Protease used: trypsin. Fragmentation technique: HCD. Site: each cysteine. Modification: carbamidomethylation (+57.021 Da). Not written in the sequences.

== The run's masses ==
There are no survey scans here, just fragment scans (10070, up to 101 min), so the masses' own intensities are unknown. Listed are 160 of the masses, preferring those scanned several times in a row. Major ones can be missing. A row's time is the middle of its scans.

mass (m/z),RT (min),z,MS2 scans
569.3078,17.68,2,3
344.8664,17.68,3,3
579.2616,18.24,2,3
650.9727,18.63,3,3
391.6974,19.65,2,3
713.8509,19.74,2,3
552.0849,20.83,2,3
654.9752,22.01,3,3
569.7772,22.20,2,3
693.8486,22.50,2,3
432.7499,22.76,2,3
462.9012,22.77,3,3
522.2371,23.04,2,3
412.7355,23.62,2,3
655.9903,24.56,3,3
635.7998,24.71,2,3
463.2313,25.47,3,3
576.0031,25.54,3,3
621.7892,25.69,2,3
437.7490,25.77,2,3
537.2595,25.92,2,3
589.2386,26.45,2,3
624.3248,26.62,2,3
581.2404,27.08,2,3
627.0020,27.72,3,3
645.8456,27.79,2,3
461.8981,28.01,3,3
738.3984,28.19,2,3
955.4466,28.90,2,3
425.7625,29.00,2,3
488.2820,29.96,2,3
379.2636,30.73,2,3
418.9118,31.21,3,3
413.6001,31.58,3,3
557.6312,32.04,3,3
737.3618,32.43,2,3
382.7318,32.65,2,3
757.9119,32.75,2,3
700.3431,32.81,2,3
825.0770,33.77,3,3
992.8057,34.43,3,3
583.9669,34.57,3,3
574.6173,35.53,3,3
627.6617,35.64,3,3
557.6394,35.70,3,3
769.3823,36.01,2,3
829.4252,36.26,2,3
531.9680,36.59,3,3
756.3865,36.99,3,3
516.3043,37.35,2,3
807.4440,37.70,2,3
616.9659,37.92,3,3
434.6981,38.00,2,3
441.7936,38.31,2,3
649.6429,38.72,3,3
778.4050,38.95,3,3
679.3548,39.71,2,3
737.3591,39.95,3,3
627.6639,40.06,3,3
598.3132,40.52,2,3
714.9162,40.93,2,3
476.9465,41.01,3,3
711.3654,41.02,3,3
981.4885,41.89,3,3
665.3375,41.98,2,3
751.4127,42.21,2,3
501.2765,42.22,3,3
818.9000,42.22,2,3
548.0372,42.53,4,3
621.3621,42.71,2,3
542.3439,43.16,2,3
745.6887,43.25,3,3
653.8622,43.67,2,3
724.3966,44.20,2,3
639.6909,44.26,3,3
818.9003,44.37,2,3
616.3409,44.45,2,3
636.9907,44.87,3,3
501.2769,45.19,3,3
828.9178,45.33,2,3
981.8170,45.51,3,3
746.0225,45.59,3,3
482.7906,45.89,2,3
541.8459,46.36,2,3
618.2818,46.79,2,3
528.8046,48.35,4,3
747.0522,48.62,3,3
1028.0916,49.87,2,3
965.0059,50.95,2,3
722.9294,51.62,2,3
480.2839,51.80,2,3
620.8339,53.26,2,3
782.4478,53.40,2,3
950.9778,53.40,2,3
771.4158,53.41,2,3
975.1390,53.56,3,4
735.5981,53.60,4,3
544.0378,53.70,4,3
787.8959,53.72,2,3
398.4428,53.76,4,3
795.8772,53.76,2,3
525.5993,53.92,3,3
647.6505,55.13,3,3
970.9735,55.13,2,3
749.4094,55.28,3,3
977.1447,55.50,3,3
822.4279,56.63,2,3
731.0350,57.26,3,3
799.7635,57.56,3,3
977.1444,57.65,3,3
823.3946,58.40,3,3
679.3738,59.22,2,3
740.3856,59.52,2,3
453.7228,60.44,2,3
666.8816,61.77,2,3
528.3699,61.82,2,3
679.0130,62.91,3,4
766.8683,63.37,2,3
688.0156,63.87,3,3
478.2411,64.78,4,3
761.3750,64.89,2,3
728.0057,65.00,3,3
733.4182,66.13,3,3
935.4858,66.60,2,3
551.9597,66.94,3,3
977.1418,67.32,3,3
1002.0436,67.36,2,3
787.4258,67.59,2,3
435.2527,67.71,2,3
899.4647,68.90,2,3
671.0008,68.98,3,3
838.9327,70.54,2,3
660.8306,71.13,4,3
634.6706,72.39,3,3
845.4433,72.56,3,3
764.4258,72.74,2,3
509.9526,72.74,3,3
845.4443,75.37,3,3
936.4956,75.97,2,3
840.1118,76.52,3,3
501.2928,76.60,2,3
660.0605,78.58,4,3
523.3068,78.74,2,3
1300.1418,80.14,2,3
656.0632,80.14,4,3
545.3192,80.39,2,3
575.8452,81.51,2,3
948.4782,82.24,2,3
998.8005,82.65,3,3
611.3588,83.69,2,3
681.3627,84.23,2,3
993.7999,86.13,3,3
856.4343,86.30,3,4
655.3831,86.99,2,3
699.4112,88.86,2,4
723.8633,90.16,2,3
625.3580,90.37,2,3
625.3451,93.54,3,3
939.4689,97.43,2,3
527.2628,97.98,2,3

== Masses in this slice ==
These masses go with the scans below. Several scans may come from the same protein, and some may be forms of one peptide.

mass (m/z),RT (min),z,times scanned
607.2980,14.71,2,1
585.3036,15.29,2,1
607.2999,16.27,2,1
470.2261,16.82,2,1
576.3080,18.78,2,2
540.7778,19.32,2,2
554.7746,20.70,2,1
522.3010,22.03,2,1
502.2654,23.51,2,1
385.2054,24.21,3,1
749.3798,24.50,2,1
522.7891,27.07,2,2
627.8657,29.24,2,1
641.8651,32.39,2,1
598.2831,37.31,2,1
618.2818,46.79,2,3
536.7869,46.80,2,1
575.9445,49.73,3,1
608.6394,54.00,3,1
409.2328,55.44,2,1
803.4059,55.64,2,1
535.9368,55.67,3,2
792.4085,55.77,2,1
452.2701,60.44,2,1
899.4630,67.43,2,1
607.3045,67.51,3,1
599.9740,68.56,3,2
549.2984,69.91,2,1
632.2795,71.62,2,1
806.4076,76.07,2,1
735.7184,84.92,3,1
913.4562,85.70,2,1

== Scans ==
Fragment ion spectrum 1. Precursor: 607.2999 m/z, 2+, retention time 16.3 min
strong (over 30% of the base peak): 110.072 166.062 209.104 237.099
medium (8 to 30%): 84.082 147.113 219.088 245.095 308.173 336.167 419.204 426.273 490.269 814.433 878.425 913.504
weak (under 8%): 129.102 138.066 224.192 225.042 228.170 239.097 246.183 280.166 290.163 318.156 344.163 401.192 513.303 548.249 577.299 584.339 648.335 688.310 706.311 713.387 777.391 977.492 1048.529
Annotation:
| m/z | ion |
|---|---|
| 84.082 | immonium K-NH3 |
| 110.072 | immonium H |
| 129.102 | y1-H2O |
| 138.066 | a1 |
| 147.113 | y1 |
| 166.062 | b1 |
| 209.104 | a2 |
| 219.088 | b2-H2O |
| 228.170 | y2-H2O |
| 237.099 | b2 |
| 245.095 | int(PM[+15.9949]) |
| 246.183 | y2 |
| 308.173 | a3 |
| 318.156 | b3-H2O |
| 336.167 | b3 |
| 344.163 | int(PM[+15.9949]V) |
| 419.204 | b4-H2O |
| 426.273 | y4-CH4SO |
| 490.269 | y4 |
| 513.303 | y5-CH4SO |
| 548.249 | b5-H2O |
| 577.299 | y5 |
| 584.339 | y6-CH4SO |
| 648.335 | y6 |
| 706.311 | b7-H2O |
| 713.387 | y7-CH4SO |
| 777.391 | y7 |
| 814.433 | y8-CH4SO |
| 878.425 | y8 |
| 913.504 | y9-CH4SO |
| 977.492 | y9 |
| 1048.529 | y10 |
Match: [+27.9949]-HAVTEASPM[+15.9949]VK
Posterior probability: 0.90

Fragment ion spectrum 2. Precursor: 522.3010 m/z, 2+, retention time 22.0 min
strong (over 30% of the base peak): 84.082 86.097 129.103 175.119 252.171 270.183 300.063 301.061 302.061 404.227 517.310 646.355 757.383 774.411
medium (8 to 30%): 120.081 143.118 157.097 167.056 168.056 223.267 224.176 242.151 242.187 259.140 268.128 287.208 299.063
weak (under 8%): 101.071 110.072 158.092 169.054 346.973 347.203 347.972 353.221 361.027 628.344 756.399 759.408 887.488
Annotation:
| m/z | ion |
|---|---|
| 84.082 | immonium K-NH3 |
| 86.097 | immonium L/I |
| 101.071 | immonium Q |
| 129.103 | a1 |
| 157.097 | b1 |
| 158.092 | y1-NH3 |
| 175.119 | y1 |
| 242.151 | int(LQ) |
| 242.187 | a2 |
| 252.171 | b2-H2O |
| 259.140 | y2-NH3 |
| 270.183 | b2 |
| 347.203 | y3 |
| 404.227 | y4 |
| 517.310 | y5 |
| 628.344 | y6-H2O |
| 646.355 | y6 |
| 756.399 | y7-H2O |
| 757.383 | y7-NH3 |
| 774.411 | y7 |
| 887.488 | y8 |
Match: [+27.9949]-KLQELGATR
Posterior probability: 0.90

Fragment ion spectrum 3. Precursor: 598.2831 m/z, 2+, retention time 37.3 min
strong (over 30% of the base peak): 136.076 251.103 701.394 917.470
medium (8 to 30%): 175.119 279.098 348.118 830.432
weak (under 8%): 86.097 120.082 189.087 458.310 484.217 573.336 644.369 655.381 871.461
Annotation:
| m/z | ion |
|---|---|
| 86.097 | immonium L/I |
| 136.076 | immonium Y |
| 175.119 | y1 |
| 251.103 | a2 |
| 279.098 | b2 |
| 348.118 | b3-H2O |
| 458.310 | y4 |
| 573.336 | y5 |
| 644.369 | y6 |
| 701.394 | y7 |
| 830.432 | y8 |
| 917.470 | y9 |
Match: DYSEGAS[+27.9949]GLLR
Posterior probability: 0.90

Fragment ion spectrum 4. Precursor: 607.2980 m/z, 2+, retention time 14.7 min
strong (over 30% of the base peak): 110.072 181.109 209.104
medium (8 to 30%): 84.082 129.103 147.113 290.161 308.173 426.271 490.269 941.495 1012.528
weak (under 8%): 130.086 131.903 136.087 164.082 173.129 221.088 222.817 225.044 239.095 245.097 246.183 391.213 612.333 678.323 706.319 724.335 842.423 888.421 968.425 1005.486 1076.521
The same precursor as scan 1, but 2 min earlier. A modification may sit on another residue here, which would move the fragments between the two sites. The peaks in common include scan 1's y1, y2 and y4.
Annotation:
| m/z | ion |
|---|---|
| 84.082 | immonium K-NH3 |
| 110.072 | immonium H |
| 129.103 | y1-H2O |
| 130.086 | y1-NH3 |
| 147.113 | y1 |
| 181.109 | a2 |
| 209.104 | b2 |
| 245.097 | int(PM[+15.9949]) |
| 246.183 | y2 |
| 290.161 | b3-H2O |
| 308.173 | b3 |
| 391.213 | b4-H2O |
| 426.271 | y4-CH4SO |
| 490.269 | y4 |
| 612.333 | y6-CH4SO |
| 706.319 | b7-H2O |
| 724.335 | b7 |
| 842.423 | y8-CH4SO |
| 888.421 | y8-H2O |
| 941.495 | y9-CH4SO |
| 968.425 | b9 |
| 1005.486 | y9 |
| 1012.528 | y10-CH4SO |
| 1076.521 | y10 |
Match: HAVTEAS[+27.9949]PM[+15.9949]VK
Posterior probability: 0.65
Close rivals: HAVT[+27.9949]EASPM[+15.9949]VK 0.20
The site of the modification is ambiguous.

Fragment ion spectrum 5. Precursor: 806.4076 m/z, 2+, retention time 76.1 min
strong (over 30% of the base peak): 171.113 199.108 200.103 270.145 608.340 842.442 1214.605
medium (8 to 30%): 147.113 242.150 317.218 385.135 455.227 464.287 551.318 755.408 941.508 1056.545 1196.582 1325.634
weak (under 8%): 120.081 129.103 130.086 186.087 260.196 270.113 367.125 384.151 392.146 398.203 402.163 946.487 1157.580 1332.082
Annotation:
| m/z | ion |
|---|---|
| 120.081 | immonium F |
| 129.103 | y1-H2O |
| 130.086 | y1-NH3 |
| 147.113 | y1 |
| 171.113 | a2 |
| 186.087 | int(QG) |
| 199.108 | b2 |
| 200.103 | int(AQ) |
| 242.150 | a3 |
| 260.196 | y2 |
| 270.145 | b3 |
| 317.218 | y3 |
| 398.203 | b4 |
| 402.163 | int(QGTD) |
| 455.227 | b5 |
| 464.287 | y4 |
| 551.318 | y5 |
| 608.340 | y6 |
| 755.408 | y7 |
| 842.442 | y8 |
| 941.508 | y9 |
| 1056.545 | y10 |
| 1157.580 | y11 |
| 1196.582 | y12-H2O |
| 1214.605 | y12 |
| 1325.634 | y13-NH3 |
Match: [+27.9949]-GLAQGTDVSFGSFGLK
Posterior probability: 0.90

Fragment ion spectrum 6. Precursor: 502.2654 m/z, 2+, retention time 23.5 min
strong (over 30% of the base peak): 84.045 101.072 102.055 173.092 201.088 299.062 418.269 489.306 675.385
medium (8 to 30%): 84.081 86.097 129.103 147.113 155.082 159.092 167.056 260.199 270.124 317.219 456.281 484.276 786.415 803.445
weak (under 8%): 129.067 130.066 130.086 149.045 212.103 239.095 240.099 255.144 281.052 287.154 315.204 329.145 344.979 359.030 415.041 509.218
Annotation:
| m/z | ion |
|---|---|
| 84.045 | immonium E-H2O |
| 84.081 | immonium K-NH3 |
| 86.097 | immonium L/I |
| 101.072 | immonium Q |
| 102.055 | immonium E |
| 129.103 | y1-H2O |
| 130.086 | y1-NH3 |
| 147.113 | y1 |
| 159.092 | immonium W |
| 173.092 | a2 |
| 201.088 | b2 |
| 260.199 | y2 |
| 317.219 | y3 |
| 329.145 | b3 |
| 418.269 | y4 |
| 489.306 | y5 |
| 675.385 | y6 |
| 786.415 | y7-NH3 |
| 803.445 | y7 |
Match: AEQWATGLK
Posterior probability: 0.99

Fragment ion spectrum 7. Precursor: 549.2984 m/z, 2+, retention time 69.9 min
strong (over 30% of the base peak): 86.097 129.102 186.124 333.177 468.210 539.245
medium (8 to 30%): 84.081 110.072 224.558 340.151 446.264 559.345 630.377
Annotation:
| m/z | ion |
|---|---|
| 84.081 | immonium K-NH3 |
| 86.097 | immonium L/I |
| 186.124 | int(GK) |
| 333.177 | y3 |
| 340.151 | b3 |
| 446.264 | y4 |
| 468.210 | b4 |
| 539.245 | b5 |
| 559.345 | y5 |
| 630.377 | y6 |
Match: [-17.0265]-QDLQALLGKE
Posterior probability: 0.99

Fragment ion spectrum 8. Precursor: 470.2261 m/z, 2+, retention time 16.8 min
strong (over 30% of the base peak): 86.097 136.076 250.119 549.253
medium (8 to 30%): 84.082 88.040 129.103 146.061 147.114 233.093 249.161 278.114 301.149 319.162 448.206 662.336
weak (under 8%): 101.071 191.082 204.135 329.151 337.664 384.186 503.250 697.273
Annotation:
| m/z | ion |
|---|---|
| 84.082 | immonium K-NH3 |
| 86.097 | immonium L/I |
| 129.103 | y1-H2O |
| 136.076 | immonium Y |
| 147.114 | y1 |
| 204.135 | y2 |
| 250.119 | a2 |
| 278.114 | b2 |
| 301.149 | y3-H2O |
| 319.162 | y3 |
| 448.206 | y4 |
| 549.253 | y5 |
| 662.336 | y6 |
Match: NYITES[+27.9949]GK
Posterior probability: 0.90

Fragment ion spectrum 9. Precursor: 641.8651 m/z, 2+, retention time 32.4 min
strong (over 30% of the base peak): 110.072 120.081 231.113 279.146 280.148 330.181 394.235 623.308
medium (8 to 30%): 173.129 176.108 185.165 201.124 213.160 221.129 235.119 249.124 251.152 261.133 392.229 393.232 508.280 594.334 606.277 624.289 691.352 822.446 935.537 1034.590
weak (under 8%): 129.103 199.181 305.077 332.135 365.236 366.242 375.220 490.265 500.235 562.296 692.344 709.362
Annotation:
| m/z | ion |
|---|---|
| 110.072 | immonium H |
| 120.081 | immonium F |
| 129.103 | y1-H2O |
| 221.129 | a2 |
| 231.113 | b2-H2O |
| 249.124 | b2 |
| 330.181 | b3-H2O |
| 594.334 | y5 |
| 691.352 | y6-H2O |
| 692.344 | y6-NH3 |
| 709.362 | y6 |
| 822.446 | y7 |
| 935.537 | y8 |
| 1034.590 | y9 |
Match: FTVLIS[+27.9949]PHVNK
Posterior probability: 0.90

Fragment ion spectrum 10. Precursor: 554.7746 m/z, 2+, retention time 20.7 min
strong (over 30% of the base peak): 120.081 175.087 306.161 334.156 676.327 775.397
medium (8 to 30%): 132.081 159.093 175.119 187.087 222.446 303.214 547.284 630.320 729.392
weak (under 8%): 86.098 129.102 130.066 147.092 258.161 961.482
Annotation:
| m/z | ion |
|---|---|
| 120.081 | immonium F |
| 159.093 | immonium W |
| 175.119 | y1 |
| 303.214 | y2 |
| 306.161 | a2 |
| 334.156 | b2 |
| 547.284 | y4 |
| 676.327 | y5 |
| 775.397 | y6 |
| 961.482 | y7 |
Match: FWVES[+27.9949]EKR
Posterior probability: 0.85

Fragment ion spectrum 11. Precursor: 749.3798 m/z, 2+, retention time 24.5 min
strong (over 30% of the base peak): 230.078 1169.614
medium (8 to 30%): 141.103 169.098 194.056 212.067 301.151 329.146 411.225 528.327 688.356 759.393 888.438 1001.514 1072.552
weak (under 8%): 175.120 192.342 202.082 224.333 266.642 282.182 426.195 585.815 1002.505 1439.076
Annotation:
| m/z | ion |
|---|---|
| 141.103 | int(PA-CO) |
| 169.098 | int(PA) |
| 175.120 | y1 |
| 202.082 | a2 |
| 212.067 | b2-H2O |
| 230.078 | b2 |
| 282.182 | int(PAL) |
| 301.151 | a3 |
| 329.146 | b3 |
| 411.225 | int(PALE) |
| 426.195 | b4 |
| 528.327 | y4 |
| 688.356 | y5 |
| 759.393 | y6 |
| 888.438 | y7 |
| 1001.514 | y8 |
| 1072.552 | y9 |
| 1169.614 | y10 |
Match: [+27.9949]-SNVPALEACPQKR
Posterior probability: 0.60
Close rivals: S[+27.9949]NVPALEACPQKR 0.30
The site of the modification is ambiguous.

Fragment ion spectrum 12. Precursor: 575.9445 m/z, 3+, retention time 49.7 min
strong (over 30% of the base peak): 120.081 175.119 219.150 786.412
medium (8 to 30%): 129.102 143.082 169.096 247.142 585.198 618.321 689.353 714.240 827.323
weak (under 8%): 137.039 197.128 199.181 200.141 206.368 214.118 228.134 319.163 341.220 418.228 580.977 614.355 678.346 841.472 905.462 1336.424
Annotation:
| m/z | ion |
|---|---|
| 120.081 | immonium F |
| 143.082 | b2 |
| 169.096 | int(PA) |
| 175.119 | y1 |
| 214.118 | b3 |
| 585.198 | b6 |
| 618.321 | y5 |
| 689.353 | y6 |
| 714.240 | b7 |
| 786.412 | y7 |
| 827.323 | b8 |
Match: AAAFEGELIPASQIDR plus a calcium ion in place of two protons (+37.947 Da), site not determined
Posterior probability: 0.90

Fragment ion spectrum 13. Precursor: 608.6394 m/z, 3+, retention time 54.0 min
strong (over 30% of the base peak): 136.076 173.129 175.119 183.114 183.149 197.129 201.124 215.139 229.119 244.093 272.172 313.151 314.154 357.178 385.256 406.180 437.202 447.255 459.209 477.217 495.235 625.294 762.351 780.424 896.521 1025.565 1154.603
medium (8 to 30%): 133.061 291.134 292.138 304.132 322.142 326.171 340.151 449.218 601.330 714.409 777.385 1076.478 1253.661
Annotation:
| m/z | ion |
|---|---|
| 136.076 | immonium Y |
| 175.119 | y1 |
| 197.129 | a2 |
| 313.151 | y5++ |
| 322.142 | b3-H2O |
| 326.171 | int(LDP) |
| 340.151 | b3 |
| 437.202 | b4 |
| 625.294 | y5 |
| 762.351 | y6 |
| 1076.478 | y9 |
Match: [-17.0265]-QLDPLVVGQEHYDTAR
Posterior probability: 0.90

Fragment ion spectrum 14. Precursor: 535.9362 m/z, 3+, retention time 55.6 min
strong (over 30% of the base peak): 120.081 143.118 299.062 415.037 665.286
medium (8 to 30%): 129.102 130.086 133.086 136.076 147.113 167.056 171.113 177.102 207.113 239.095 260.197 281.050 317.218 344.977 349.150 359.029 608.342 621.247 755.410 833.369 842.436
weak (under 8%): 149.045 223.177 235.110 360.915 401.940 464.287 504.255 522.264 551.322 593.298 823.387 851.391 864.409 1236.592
Against scan 5, this peptide measures about 6.01 Da lighter. Shared peaks include scan 5's y1, y2, y3, y4, y5, y6, y7 and y8.
Annotation:
| m/z | ion |
|---|---|
| 120.081 | immonium F |
| 129.102 | y1-H2O |
| 130.086 | y1-NH3 |
| 143.118 | a2 |
| 147.113 | y1 |
| 171.113 | b2 |
| 207.113 | int(SF-CO) |
| 235.110 | int(SF) |
| 260.197 | y2 |
| 317.218 | y3 |
| 349.150 | int(GSFG) |
| 464.287 | y4 |
| 551.322 | y5 |
| 608.342 | y6 |
| 665.286 | b7 |
| 755.410 | y7 |
| 833.369 | b9-H2O |
| 842.436 | y8 |
| 851.391 | b9 |
| 1236.592 | y12 |
Match: GLAQGTDVSFGSFGLK plus a sodium ion in place of a proton (+21.982 Da), site not determined
Posterior probability: 0.90

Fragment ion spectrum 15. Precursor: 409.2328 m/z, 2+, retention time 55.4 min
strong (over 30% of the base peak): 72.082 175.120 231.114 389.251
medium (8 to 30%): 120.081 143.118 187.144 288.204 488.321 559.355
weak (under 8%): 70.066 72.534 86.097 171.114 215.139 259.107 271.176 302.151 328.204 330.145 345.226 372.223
Annotation:
| m/z | ion |
|---|---|
| 72.082 | immonium V |
| 86.097 | immonium L/I |
| 120.081 | immonium F |
| 143.118 | int(AV-CO) |
| 171.114 | int(AV) |
| 175.120 | y1 |
| 187.144 | int(TL-CO) |
| 215.139 | int(TL) |
| 231.114 | a2 |
| 259.107 | b2 |
| 271.176 | y2-NH3 |
| 288.204 | y2 |
| 302.151 | a3 |
| 330.145 | b3 |
| 372.223 | y3-NH3 |
| 389.251 | y3 |
| 488.321 | y4 |
| 559.355 | y5 |
Match: [-17.0265]-QFAVTLR
Posterior probability: 0.99

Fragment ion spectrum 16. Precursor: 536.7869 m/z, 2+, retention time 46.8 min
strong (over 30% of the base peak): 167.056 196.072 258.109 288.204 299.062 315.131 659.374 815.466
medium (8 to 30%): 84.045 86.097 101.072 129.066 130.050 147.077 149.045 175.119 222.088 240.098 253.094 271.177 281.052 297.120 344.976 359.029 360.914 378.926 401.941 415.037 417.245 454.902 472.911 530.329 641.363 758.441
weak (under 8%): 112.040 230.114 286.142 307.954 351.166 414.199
Annotation:
| m/z | ion |
|---|---|
| 84.045 | immonium E-H2O |
| 86.097 | immonium L/I |
| 101.072 | immonium Q |
| 130.050 | b1 |
| 175.119 | y1 |
| 230.114 | a2 |
| 240.098 | b2-H2O |
| 258.109 | b2 |
| 271.177 | y2-NH3 |
| 286.142 | int(GVE) |
| 288.204 | y2 |
| 297.120 | b3-H2O |
| 315.131 | b3 |
| 414.199 | b4 |
| 417.245 | y3 |
| 530.329 | y4 |
| 641.363 | y5-H2O |
| 659.374 | y5 |
| 758.441 | y6 |
| 815.466 | y7 |
Match: [+27.9949]-TQGVELEIR
Posterior probability: 0.85

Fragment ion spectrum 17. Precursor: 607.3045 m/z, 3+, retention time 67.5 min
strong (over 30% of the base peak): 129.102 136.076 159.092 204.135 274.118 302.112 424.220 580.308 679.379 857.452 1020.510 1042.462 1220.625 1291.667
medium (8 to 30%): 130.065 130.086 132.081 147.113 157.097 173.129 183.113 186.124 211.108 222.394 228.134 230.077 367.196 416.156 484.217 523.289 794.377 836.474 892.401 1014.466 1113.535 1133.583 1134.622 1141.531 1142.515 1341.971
Annotation: no ion series assigned
Match: no confident match

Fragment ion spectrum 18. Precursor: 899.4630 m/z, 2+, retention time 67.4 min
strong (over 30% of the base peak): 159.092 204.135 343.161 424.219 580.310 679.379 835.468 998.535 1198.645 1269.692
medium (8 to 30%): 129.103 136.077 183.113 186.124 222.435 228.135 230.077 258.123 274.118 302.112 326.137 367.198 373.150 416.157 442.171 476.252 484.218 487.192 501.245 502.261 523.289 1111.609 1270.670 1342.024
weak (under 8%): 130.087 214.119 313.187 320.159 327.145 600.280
Annotation:
| m/z | ion |
|---|---|
| 129.103 | y1-H2O |
| 130.087 | y1-NH3 |
| 136.077 | immonium Y |
| 159.092 | immonium W |
| 186.124 | y2-H2O |
| 204.135 | y2 |
| 214.119 | int(GVG) |
| 228.135 | b2 |
| 230.077 | int(ND) |
| 258.123 | int(WA) |
| 274.118 | int(DW-CO) |
| 302.112 | int(DW) |
| 313.187 | int(GVVG) |
| 320.159 | int(YGV) |
| 326.137 | b3-NH3 |
| 343.161 | b3 |
| 367.198 | y3 |
| 373.150 | int(DWA) |
| 416.157 | int(NDW) |
| 424.219 | y4 |
| 487.192 | int(NDWA) |
| 523.289 | y5 |
| 580.310 | y6 |
| 600.280 | b5 |
| 679.379 | y7 |
| 835.468 | y9 |
| 998.535 | y10 |
| 1111.609 | y11 |
| 1198.645 | y12 |
| 1269.692 | y13 |
Match: LNDWASIYGVVGVGYGK
Posterior probability: 0.99

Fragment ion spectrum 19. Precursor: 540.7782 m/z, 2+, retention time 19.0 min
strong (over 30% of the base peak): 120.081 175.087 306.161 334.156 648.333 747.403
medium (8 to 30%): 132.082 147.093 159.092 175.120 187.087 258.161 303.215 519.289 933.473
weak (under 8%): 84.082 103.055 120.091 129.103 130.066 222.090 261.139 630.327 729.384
Relative to scan 10, this peptide measures about 27.99 Da lighter. Recurring here: that scan's b2, y1 and y2. Moved by the same mass: that scan's y4 to 519.289, y5 to 648.333, y6 to 747.403, y7 to 933.473.
Annotation:
| m/z | ion |
|---|---|
| 84.082 | immonium K-NH3 |
| 120.081 | immonium F |
| 159.092 | immonium W |
| 175.120 | y1 |
| 303.215 | y2 |
| 306.161 | a2 |
| 334.156 | b2 |
| 519.289 | y4 |
| 630.327 | y5-H2O |
| 648.333 | y5 |
| 729.384 | y6-H2O |
| 747.403 | y6 |
| 933.473 | y7 |
Match: FWVESEKR
Posterior probability: 0.99

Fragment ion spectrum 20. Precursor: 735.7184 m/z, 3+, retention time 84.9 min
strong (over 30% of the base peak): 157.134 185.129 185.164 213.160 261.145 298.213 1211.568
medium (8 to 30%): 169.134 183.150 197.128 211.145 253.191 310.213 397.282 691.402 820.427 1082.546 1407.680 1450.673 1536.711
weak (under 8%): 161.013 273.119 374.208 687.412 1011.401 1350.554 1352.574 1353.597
Annotation:
| m/z | ion |
|---|---|
| 157.134 | a2 |
| 169.134 | int(PV-CO) |
| 183.150 | int(PL-CO) |
| 185.129 | b2 |
| 185.164 | int(LV-CO) |
| 197.128 | int(PV) |
| 211.145 | int(PL) |
| 213.160 | int(LV) |
| 261.145 | y2 |
| 273.119 | int(SGQ) |
| 298.213 | b3 |
| 310.213 | int(PLV) |
| 397.282 | b4 |
| 820.427 | y7 |
| 1082.546 | y9 |
| 1211.568 | y10 |
| 1407.680 | y12 |
| 1536.711 | b14 |
Match: AILVESGQPVEFDEPLVVIE + a sodium ion in place of a proton (+21.982 Da) (site open)
Posterior probability: 0.40

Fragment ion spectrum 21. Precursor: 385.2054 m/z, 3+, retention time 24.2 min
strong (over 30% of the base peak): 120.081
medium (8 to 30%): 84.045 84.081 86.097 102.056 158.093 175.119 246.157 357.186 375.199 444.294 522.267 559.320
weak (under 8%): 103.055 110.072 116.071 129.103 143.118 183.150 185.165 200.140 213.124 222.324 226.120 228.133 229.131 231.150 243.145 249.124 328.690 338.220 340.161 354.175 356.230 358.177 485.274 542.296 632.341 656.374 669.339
Annotation:
| m/z | ion |
|---|---|
| 84.045 | immonium E-H2O |
| 84.081 | immonium K-NH3 |
| 102.056 | immonium E |
| 120.081 | immonium F |
| 158.093 | y1-NH3 |
| 175.119 | y1 |
| 226.120 | b2-NH3 |
| 229.131 | y2-NH3 |
| 243.145 | b2 |
| 246.157 | y2 |
| 357.186 | y3-H2O |
| 358.177 | y3-NH3 |
| 375.199 | y3 |
| 485.274 | b4 |
| 522.267 | y4 |
| 632.341 | b5 |
| 669.339 | y5 |
Match: KNVE[+14.0157]FFEAR
Posterior probability: 0.45

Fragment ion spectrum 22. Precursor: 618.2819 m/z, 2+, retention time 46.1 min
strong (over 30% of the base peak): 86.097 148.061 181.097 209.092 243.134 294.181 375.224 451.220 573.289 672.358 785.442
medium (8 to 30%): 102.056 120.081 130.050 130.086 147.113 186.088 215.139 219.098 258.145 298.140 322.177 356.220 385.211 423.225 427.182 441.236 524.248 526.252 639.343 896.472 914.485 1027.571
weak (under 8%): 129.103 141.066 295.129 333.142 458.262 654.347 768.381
Annotation:
| m/z | ion |
|---|---|
| 86.097 | immonium L/I |
| 102.056 | a1 |
| 120.081 | immonium F |
| 130.050 | y1-H2O |
| 148.061 | y1 |
| 186.088 | int(GGA) |
| 219.098 | y2 |
| 333.142 | y4 |
| 524.248 | b5-H2O |
Match: EGQNLDFVGGAE
Posterior probability: 0.90

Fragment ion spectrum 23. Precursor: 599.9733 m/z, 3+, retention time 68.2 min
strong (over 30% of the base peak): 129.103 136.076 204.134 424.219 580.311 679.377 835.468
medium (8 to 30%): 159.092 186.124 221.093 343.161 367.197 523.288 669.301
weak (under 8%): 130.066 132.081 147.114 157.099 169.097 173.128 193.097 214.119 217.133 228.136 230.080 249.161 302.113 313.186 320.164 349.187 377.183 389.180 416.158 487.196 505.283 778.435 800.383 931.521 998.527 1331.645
Same neutral mass as scan 18, at another charge. The peaks in common include scan 18's y2, y3, y4, y5, y6, y7, y9 and y10.
Annotation:
| m/z | ion |
|---|---|
| 129.103 | y1-H2O |
| 136.076 | immonium Y |
| 147.114 | y1 |
| 157.099 | int(GV) |
| 159.092 | immonium W |
| 186.124 | y2-H2O |
| 193.097 | int(YG-CO) |
| 204.134 | y2 |
| 214.119 | int(GVG) |
| 221.093 | int(YG) |
| 228.136 | b2 |
| 302.113 | int(DW) |
| 313.186 | int(GVVG) |
| 343.161 | b3 |
| 349.187 | y3-H2O |
| 367.197 | y3 |
| 377.183 | int(GVGY) |
| 416.158 | int(NDW) |
| 424.219 | y4 |
| 487.196 | int(NDWA) |
| 523.288 | y5 |
| 580.311 | y6 |
| 669.301 | b6-H2O |
| 679.377 | y7 |
| 835.468 | y9 |
| 998.527 | y10 |
Match: LNDWASIYGVVGVGYGK
Posterior probability: 0.90

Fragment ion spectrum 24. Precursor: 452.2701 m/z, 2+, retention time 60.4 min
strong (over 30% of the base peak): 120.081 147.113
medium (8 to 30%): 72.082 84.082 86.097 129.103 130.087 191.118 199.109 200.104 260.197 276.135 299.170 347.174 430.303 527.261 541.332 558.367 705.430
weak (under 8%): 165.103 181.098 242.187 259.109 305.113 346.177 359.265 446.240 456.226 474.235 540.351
Annotation:
| m/z | ion |
|---|---|
| 72.082 | immonium V |
| 84.082 | immonium K-NH3 |
| 86.097 | immonium L/I |
| 120.081 | immonium F |
| 129.103 | y1-H2O |
| 130.087 | y1-NH3 |
| 147.113 | y1 |
| 181.098 | b2-H2O |
| 199.109 | b2 |
| 200.104 | int(QA) |
| 242.187 | y2-H2O |
| 260.197 | y2 |
| 276.135 | int(FQ) |
| 299.170 | int(QAV) |
| 346.177 | b3 |
| 347.174 | int(AFQ) |
| 359.265 | y3 |
| 430.303 | y4 |
| 446.240 | a4 |
| 456.226 | b4-H2O |
| 474.235 | b4 |
| 527.261 | b5-H2O |
| 541.332 | y5-NH3 |
| 558.367 | y5 |
| 705.430 | y6 |
Match: [+27.9949]-VAFQAVIK
Posterior probability: 0.85

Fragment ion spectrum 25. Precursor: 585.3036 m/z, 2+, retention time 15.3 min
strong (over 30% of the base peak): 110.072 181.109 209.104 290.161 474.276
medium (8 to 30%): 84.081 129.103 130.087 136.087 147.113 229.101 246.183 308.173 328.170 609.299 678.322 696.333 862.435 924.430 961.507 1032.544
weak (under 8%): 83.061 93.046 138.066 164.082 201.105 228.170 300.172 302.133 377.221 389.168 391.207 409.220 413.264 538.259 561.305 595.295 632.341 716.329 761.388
Annotation:
| m/z | ion |
|---|---|
| 84.081 | immonium K-NH3 |
| 110.072 | immonium H |
| 129.103 | y1-H2O |
| 130.087 | y1-NH3 |
| 147.113 | y1 |
| 181.109 | a2 |
| 201.105 | int(PM-CO) |
| 209.104 | b2 |
| 228.170 | y2-H2O |
| 229.101 | int(PM) |
| 246.183 | y2 |
| 290.161 | b3-H2O |
| 302.133 | int(TEA) |
| 308.173 | b3 |
| 328.170 | int(PMV) |
| 377.221 | y3 |
| 389.168 | int(TEAS) |
| 391.207 | b4-H2O |
| 409.220 | b4 |
| 474.276 | y4 |
| 538.259 | b5 |
| 561.305 | y5 |
| 609.299 | b6 |
| 632.341 | y6 |
| 678.322 | b7-H2O |
| 696.333 | b7 |
| 761.388 | y7 |
| 862.435 | y8 |
| 924.430 | b9 |
| 961.507 | y9 |
| 1032.544 | y10 |
Match: HAVTEASPMVK
Posterior probability: 0.99

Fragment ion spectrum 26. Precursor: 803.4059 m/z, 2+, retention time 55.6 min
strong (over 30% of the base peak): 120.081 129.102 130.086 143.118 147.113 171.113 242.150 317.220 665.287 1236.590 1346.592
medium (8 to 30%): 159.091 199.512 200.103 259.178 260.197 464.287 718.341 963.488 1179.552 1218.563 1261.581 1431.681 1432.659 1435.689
Same neutral mass as scan 14, in a different charge state and at about the same time. The peaks in common include scan 14's b2, b7, y1, y2, y3, y4 and y12.
Annotation:
| m/z | ion |
|---|---|
| 120.081 | immonium F |
| 129.102 | y1-H2O |
| 130.086 | y1-NH3 |
| 143.118 | a2 |
| 147.113 | y1 |
| 171.113 | b2 |
| 200.103 | int(AQ) |
| 242.150 | b3 |
| 260.197 | y2 |
| 317.220 | y3 |
| 464.287 | y4 |
| 665.287 | b7 |
| 718.341 | y14++ |
| 1179.552 | y11 |
| 1218.563 | y12-H2O |
| 1236.590 | y12 |
| 1346.592 | b14 |
| 1435.689 | y14 |
Match: GLAQGTDVSFGSFGLK and a sodium ion in place of a proton (+21.982 Da), position not fixed by the fragments
Posterior probability: 0.90

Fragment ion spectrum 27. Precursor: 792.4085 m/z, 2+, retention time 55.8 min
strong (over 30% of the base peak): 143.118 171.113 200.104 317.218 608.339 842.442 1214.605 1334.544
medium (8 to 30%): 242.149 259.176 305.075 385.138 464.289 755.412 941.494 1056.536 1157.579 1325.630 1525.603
Compared with scan 14, the neutral mass is about 21.98 Da lighter. Recurring here: that scan's b2, y3, y4, y6, y7 and y8. Moved by the same mass: scan 14's y12 to 1214.605.
Annotation:
| m/z | ion |
|---|---|
| 143.118 | a2 |
| 171.113 | b2 |
| 200.104 | int(AQ) |
| 242.149 | b3 |
| 317.218 | y3 |
| 464.289 | y4 |
| 608.339 | y6 |
| 755.412 | y7 |
| 842.442 | y8 |
| 1056.536 | y10 |
| 1157.579 | y11 |
| 1214.605 | y12 |
| 1325.630 | y13-NH3 |
Match: GLAQGTDVSFGSFGLK
Posterior probability: 0.99

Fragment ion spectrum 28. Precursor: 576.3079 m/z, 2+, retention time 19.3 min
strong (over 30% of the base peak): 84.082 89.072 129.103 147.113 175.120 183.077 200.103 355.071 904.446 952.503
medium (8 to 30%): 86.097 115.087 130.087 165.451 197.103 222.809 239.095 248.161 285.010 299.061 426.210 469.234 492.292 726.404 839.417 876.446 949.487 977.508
Annotation:
| m/z | ion |
|---|---|
| 84.082 | immonium K-NH3 |
| 86.097 | immonium L/I |
| 129.103 | y1-H2O |
| 130.087 | y1-NH3 |
| 147.113 | y1 |
| 183.077 | b2-NH3 |
| 200.103 | b2 |
| 248.161 | y2 |
| 839.417 | y7 |
| 904.446 | b8 |
| 952.503 | y8 |
Match: AQLQEIAQTK and a sodium ion in place of a proton (+21.982 Da), position not fixed by the fragments
Posterior probability: 0.40

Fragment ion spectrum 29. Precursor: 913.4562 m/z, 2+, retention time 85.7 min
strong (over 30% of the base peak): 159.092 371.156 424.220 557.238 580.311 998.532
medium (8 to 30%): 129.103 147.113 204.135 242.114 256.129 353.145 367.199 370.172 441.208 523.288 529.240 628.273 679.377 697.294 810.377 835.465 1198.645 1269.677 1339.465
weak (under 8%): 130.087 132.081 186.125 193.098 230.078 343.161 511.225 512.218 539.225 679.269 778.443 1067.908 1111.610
Against scan 18, the neutral mass is about 27.99 Da heavier. The peaks in common include that scan's y5, y6, y7, y9, y10, y11, y12 and y13. Moved by the same mass: scan 18's b2 to 256.129, b3 to 371.156, b5 to 628.273.
Annotation:
| m/z | ion |
|---|---|
| 129.103 | y1-H2O |
| 130.087 | y1-NH3 |
| 147.113 | y1 |
| 159.092 | immonium W |
| 186.125 | y2-H2O |
| 204.135 | y2 |
| 230.078 | int(ND) |
| 256.129 | b2 |
| 343.161 | a3 |
| 353.145 | b3-H2O |
| 367.199 | y3 |
| 371.156 | b3 |
| 424.220 | y4 |
| 523.288 | y5 |
| 529.240 | a4 |
| 539.225 | b4-H2O |
| 557.238 | b4 |
| 580.311 | y6 |
| 628.273 | b5 |
| 679.377 | y7 |
| 697.294 | b6-H2O |
| 778.443 | y8 |
| 810.377 | b7-H2O |
| 835.465 | y9 |
| 998.532 | y10 |
| 1111.610 | y11 |
| 1198.645 | y12 |
| 1269.677 | y13 |
Match: [+27.9949]-LNDWASIYGVVGVGYGK
Posterior probability: 0.90

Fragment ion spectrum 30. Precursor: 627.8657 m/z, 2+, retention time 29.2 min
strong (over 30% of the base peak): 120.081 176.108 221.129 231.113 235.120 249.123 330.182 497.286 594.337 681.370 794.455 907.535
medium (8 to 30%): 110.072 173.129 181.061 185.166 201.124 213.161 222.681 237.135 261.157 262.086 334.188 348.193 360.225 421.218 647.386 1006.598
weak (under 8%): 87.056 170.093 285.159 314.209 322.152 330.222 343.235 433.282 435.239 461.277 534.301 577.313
Against scan 9, this peptide measures about 28.00 Da lighter. Recurring here: that scan's b2 and y5. Moved by the same mass: that scan's y6 to 681.370, y7 to 794.455, y8 to 907.535, y9 to 1006.598.
Annotation:
| m/z | ion |
|---|---|
| 87.056 | immonium N |
| 110.072 | immonium H |
| 120.081 | immonium F |
| 173.129 | int(TV-CO) |
| 185.166 | int(VL-CO) |
| 201.124 | int(TV) |
| 213.161 | int(VL) |
| 221.129 | a2 |
| 231.113 | b2-H2O |
| 235.120 | int(PH) |
| 237.135 | int(HV) |
| 249.123 | b2 |
| 261.157 | y2 |
| 314.209 | int(TVL) |
| 322.152 | int(SPH) |
| 330.182 | b3-H2O |
| 334.188 | int(PHV) |
| 348.193 | b3 |
| 360.225 | y3 |
| 421.218 | int(SPHV) |
| 433.282 | a4 |
| 435.239 | int(ISPH) |
| 461.277 | b4 |
| 497.286 | y4 |
| 577.313 | y5-NH3 |
| 594.337 | y5 |
| 681.370 | y6 |
| 794.455 | y7 |
| 907.535 | y8 |
| 1006.598 | y9 |
Match: FTVLISPHVNK
Posterior probability: 0.99

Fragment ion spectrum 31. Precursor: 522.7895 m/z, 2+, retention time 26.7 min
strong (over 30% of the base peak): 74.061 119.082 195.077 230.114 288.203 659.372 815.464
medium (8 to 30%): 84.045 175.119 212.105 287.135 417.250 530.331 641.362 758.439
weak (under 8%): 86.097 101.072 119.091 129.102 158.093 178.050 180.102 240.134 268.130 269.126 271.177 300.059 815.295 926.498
Relative to scan 16, this peptide measures about 27.99 Da lighter. Recurring here: that scan's y1, y2, y3, y4, y5, y6 and y7. Moved by the same mass: scan 16's b2 to 230.114, b3 to 287.135.
Annotation:
| m/z | ion |
|---|---|
| 74.061 | a1 |
| 84.045 | immonium E-H2O |
| 86.097 | immonium L/I |
| 101.072 | immonium Q |
| 158.093 | y1-NH3 |
| 175.119 | y1 |
| 212.105 | b2-H2O |
| 230.114 | b2 |
| 269.126 | b3-H2O |
| 271.177 | y2-NH3 |
| 287.135 | b3 |
| 288.203 | y2 |
| 417.250 | y3 |
| 530.331 | y4 |
| 641.362 | y5-H2O |
| 659.372 | y5 |
| 758.439 | y6 |
| 815.464 | y7 |
| 926.498 | y8-NH3 |
Match: TQGVELEIR
Posterior probability: 0.99

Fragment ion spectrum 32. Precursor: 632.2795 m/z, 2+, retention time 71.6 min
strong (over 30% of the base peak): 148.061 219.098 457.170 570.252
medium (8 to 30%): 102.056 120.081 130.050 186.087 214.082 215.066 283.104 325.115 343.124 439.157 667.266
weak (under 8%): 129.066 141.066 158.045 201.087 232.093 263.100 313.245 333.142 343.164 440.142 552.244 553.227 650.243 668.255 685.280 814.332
Against scan 22, the neutral mass is about 28.00 Da heavier. The peaks in common include that scan's y1, y2 and y4.
Annotation:
| m/z | ion |
|---|---|
| 102.056 | immonium E |
| 120.081 | immonium F |
| 129.066 | int(GA) |
| 130.050 | a1 |
| 148.061 | y1 |
| 158.045 | b1 |
| 186.087 | int(GQ) |
| 201.087 | y2-H2O |
| 215.066 | b2 |
| 219.098 | y2 |
| 325.115 | b3-H2O |
| 333.142 | y4 |
| 343.124 | b3 |
| 343.164 | int(NLD) |
| 439.157 | b4-H2O |
| 440.142 | b4-NH3 |
| 457.170 | b4 |
| 552.244 | b5-H2O |
| 553.227 | b5-NH3 |
| 570.252 | b5 |
| 667.266 | b6-H2O |
| 668.255 | b6-NH3 |
| 685.280 | b6 |
| 814.332 | b7-H2O |
Match: [+27.9949]-EGQNLDFVGGAE
Posterior probability: 0.90

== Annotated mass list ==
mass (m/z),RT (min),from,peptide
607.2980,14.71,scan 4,HAVTEAS[+27.9949]PM[+15.9949]VK (site uncertain)
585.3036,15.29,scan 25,HAVTEASPMVK
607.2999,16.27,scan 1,[+27.9949]-HAVTEASPM[+15.9949]VK
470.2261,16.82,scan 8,NYITES[+27.9949]GK
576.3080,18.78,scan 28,"AQLQEIAQTK and a sodium ion in place of a proton (+21.982 Da), position not fixed by the fragments (only a guess)"
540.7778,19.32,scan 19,FWVESEKR
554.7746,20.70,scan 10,FWVES[+27.9949]EKR
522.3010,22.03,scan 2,[+27.9949]-KLQELGATR
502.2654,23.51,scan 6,AEQWATGLK
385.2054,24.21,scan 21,KNVE[+14.0157]FFEAR (only a guess)
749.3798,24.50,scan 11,[+27.9949]-SNVPALEACPQKR (site uncertain)
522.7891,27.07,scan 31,TQGVELEIR
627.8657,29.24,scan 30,FTVLISPHVNK
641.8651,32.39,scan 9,FTVLIS[+27.9949]PHVNK
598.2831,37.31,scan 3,DYSEGAS[+27.9949]GLLR
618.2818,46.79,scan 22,EGQNLDFVGGAE
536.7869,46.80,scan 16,[+27.9949]-TQGVELEIR
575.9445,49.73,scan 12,AAAFEGELIPASQIDR + a calcium ion in place of two protons (+37.947 Da) (site open)
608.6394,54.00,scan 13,[-17.0265]-QLDPLVVGQEHYDTAR
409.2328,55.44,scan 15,[-17.0265]-QFAVTLR
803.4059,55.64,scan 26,GLAQGTDVSFGSFGLK with a sodium ion in place of a proton (+21.982 Da); the site is not settled
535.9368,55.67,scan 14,GLAQGTDVSFGSFGLK with a sodium ion in place of a proton (+21.982 Da); the site is not settled
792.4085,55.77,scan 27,GLAQGTDVSFGSFGLK
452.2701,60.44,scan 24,[+27.9949]-VAFQAVIK
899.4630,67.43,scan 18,LNDWASIYGVVGVGYGK
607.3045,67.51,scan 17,unknown
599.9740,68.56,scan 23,LNDWASIYGVVGVGYGK
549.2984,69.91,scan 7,[-17.0265]-QDLQALLGKE
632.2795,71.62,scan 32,[+27.9949]-EGQNLDFVGGAE
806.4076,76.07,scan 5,[+27.9949]-GLAQGTDVSFGSFGLK
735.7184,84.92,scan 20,"AILVESGQPVEFDEPLVVIE, carrying a sodium ion in place of a proton (+21.982 Da) at an undetermined site (only a guess)"
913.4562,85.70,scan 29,[+27.9949]-LNDWASIYGVVGVGYGK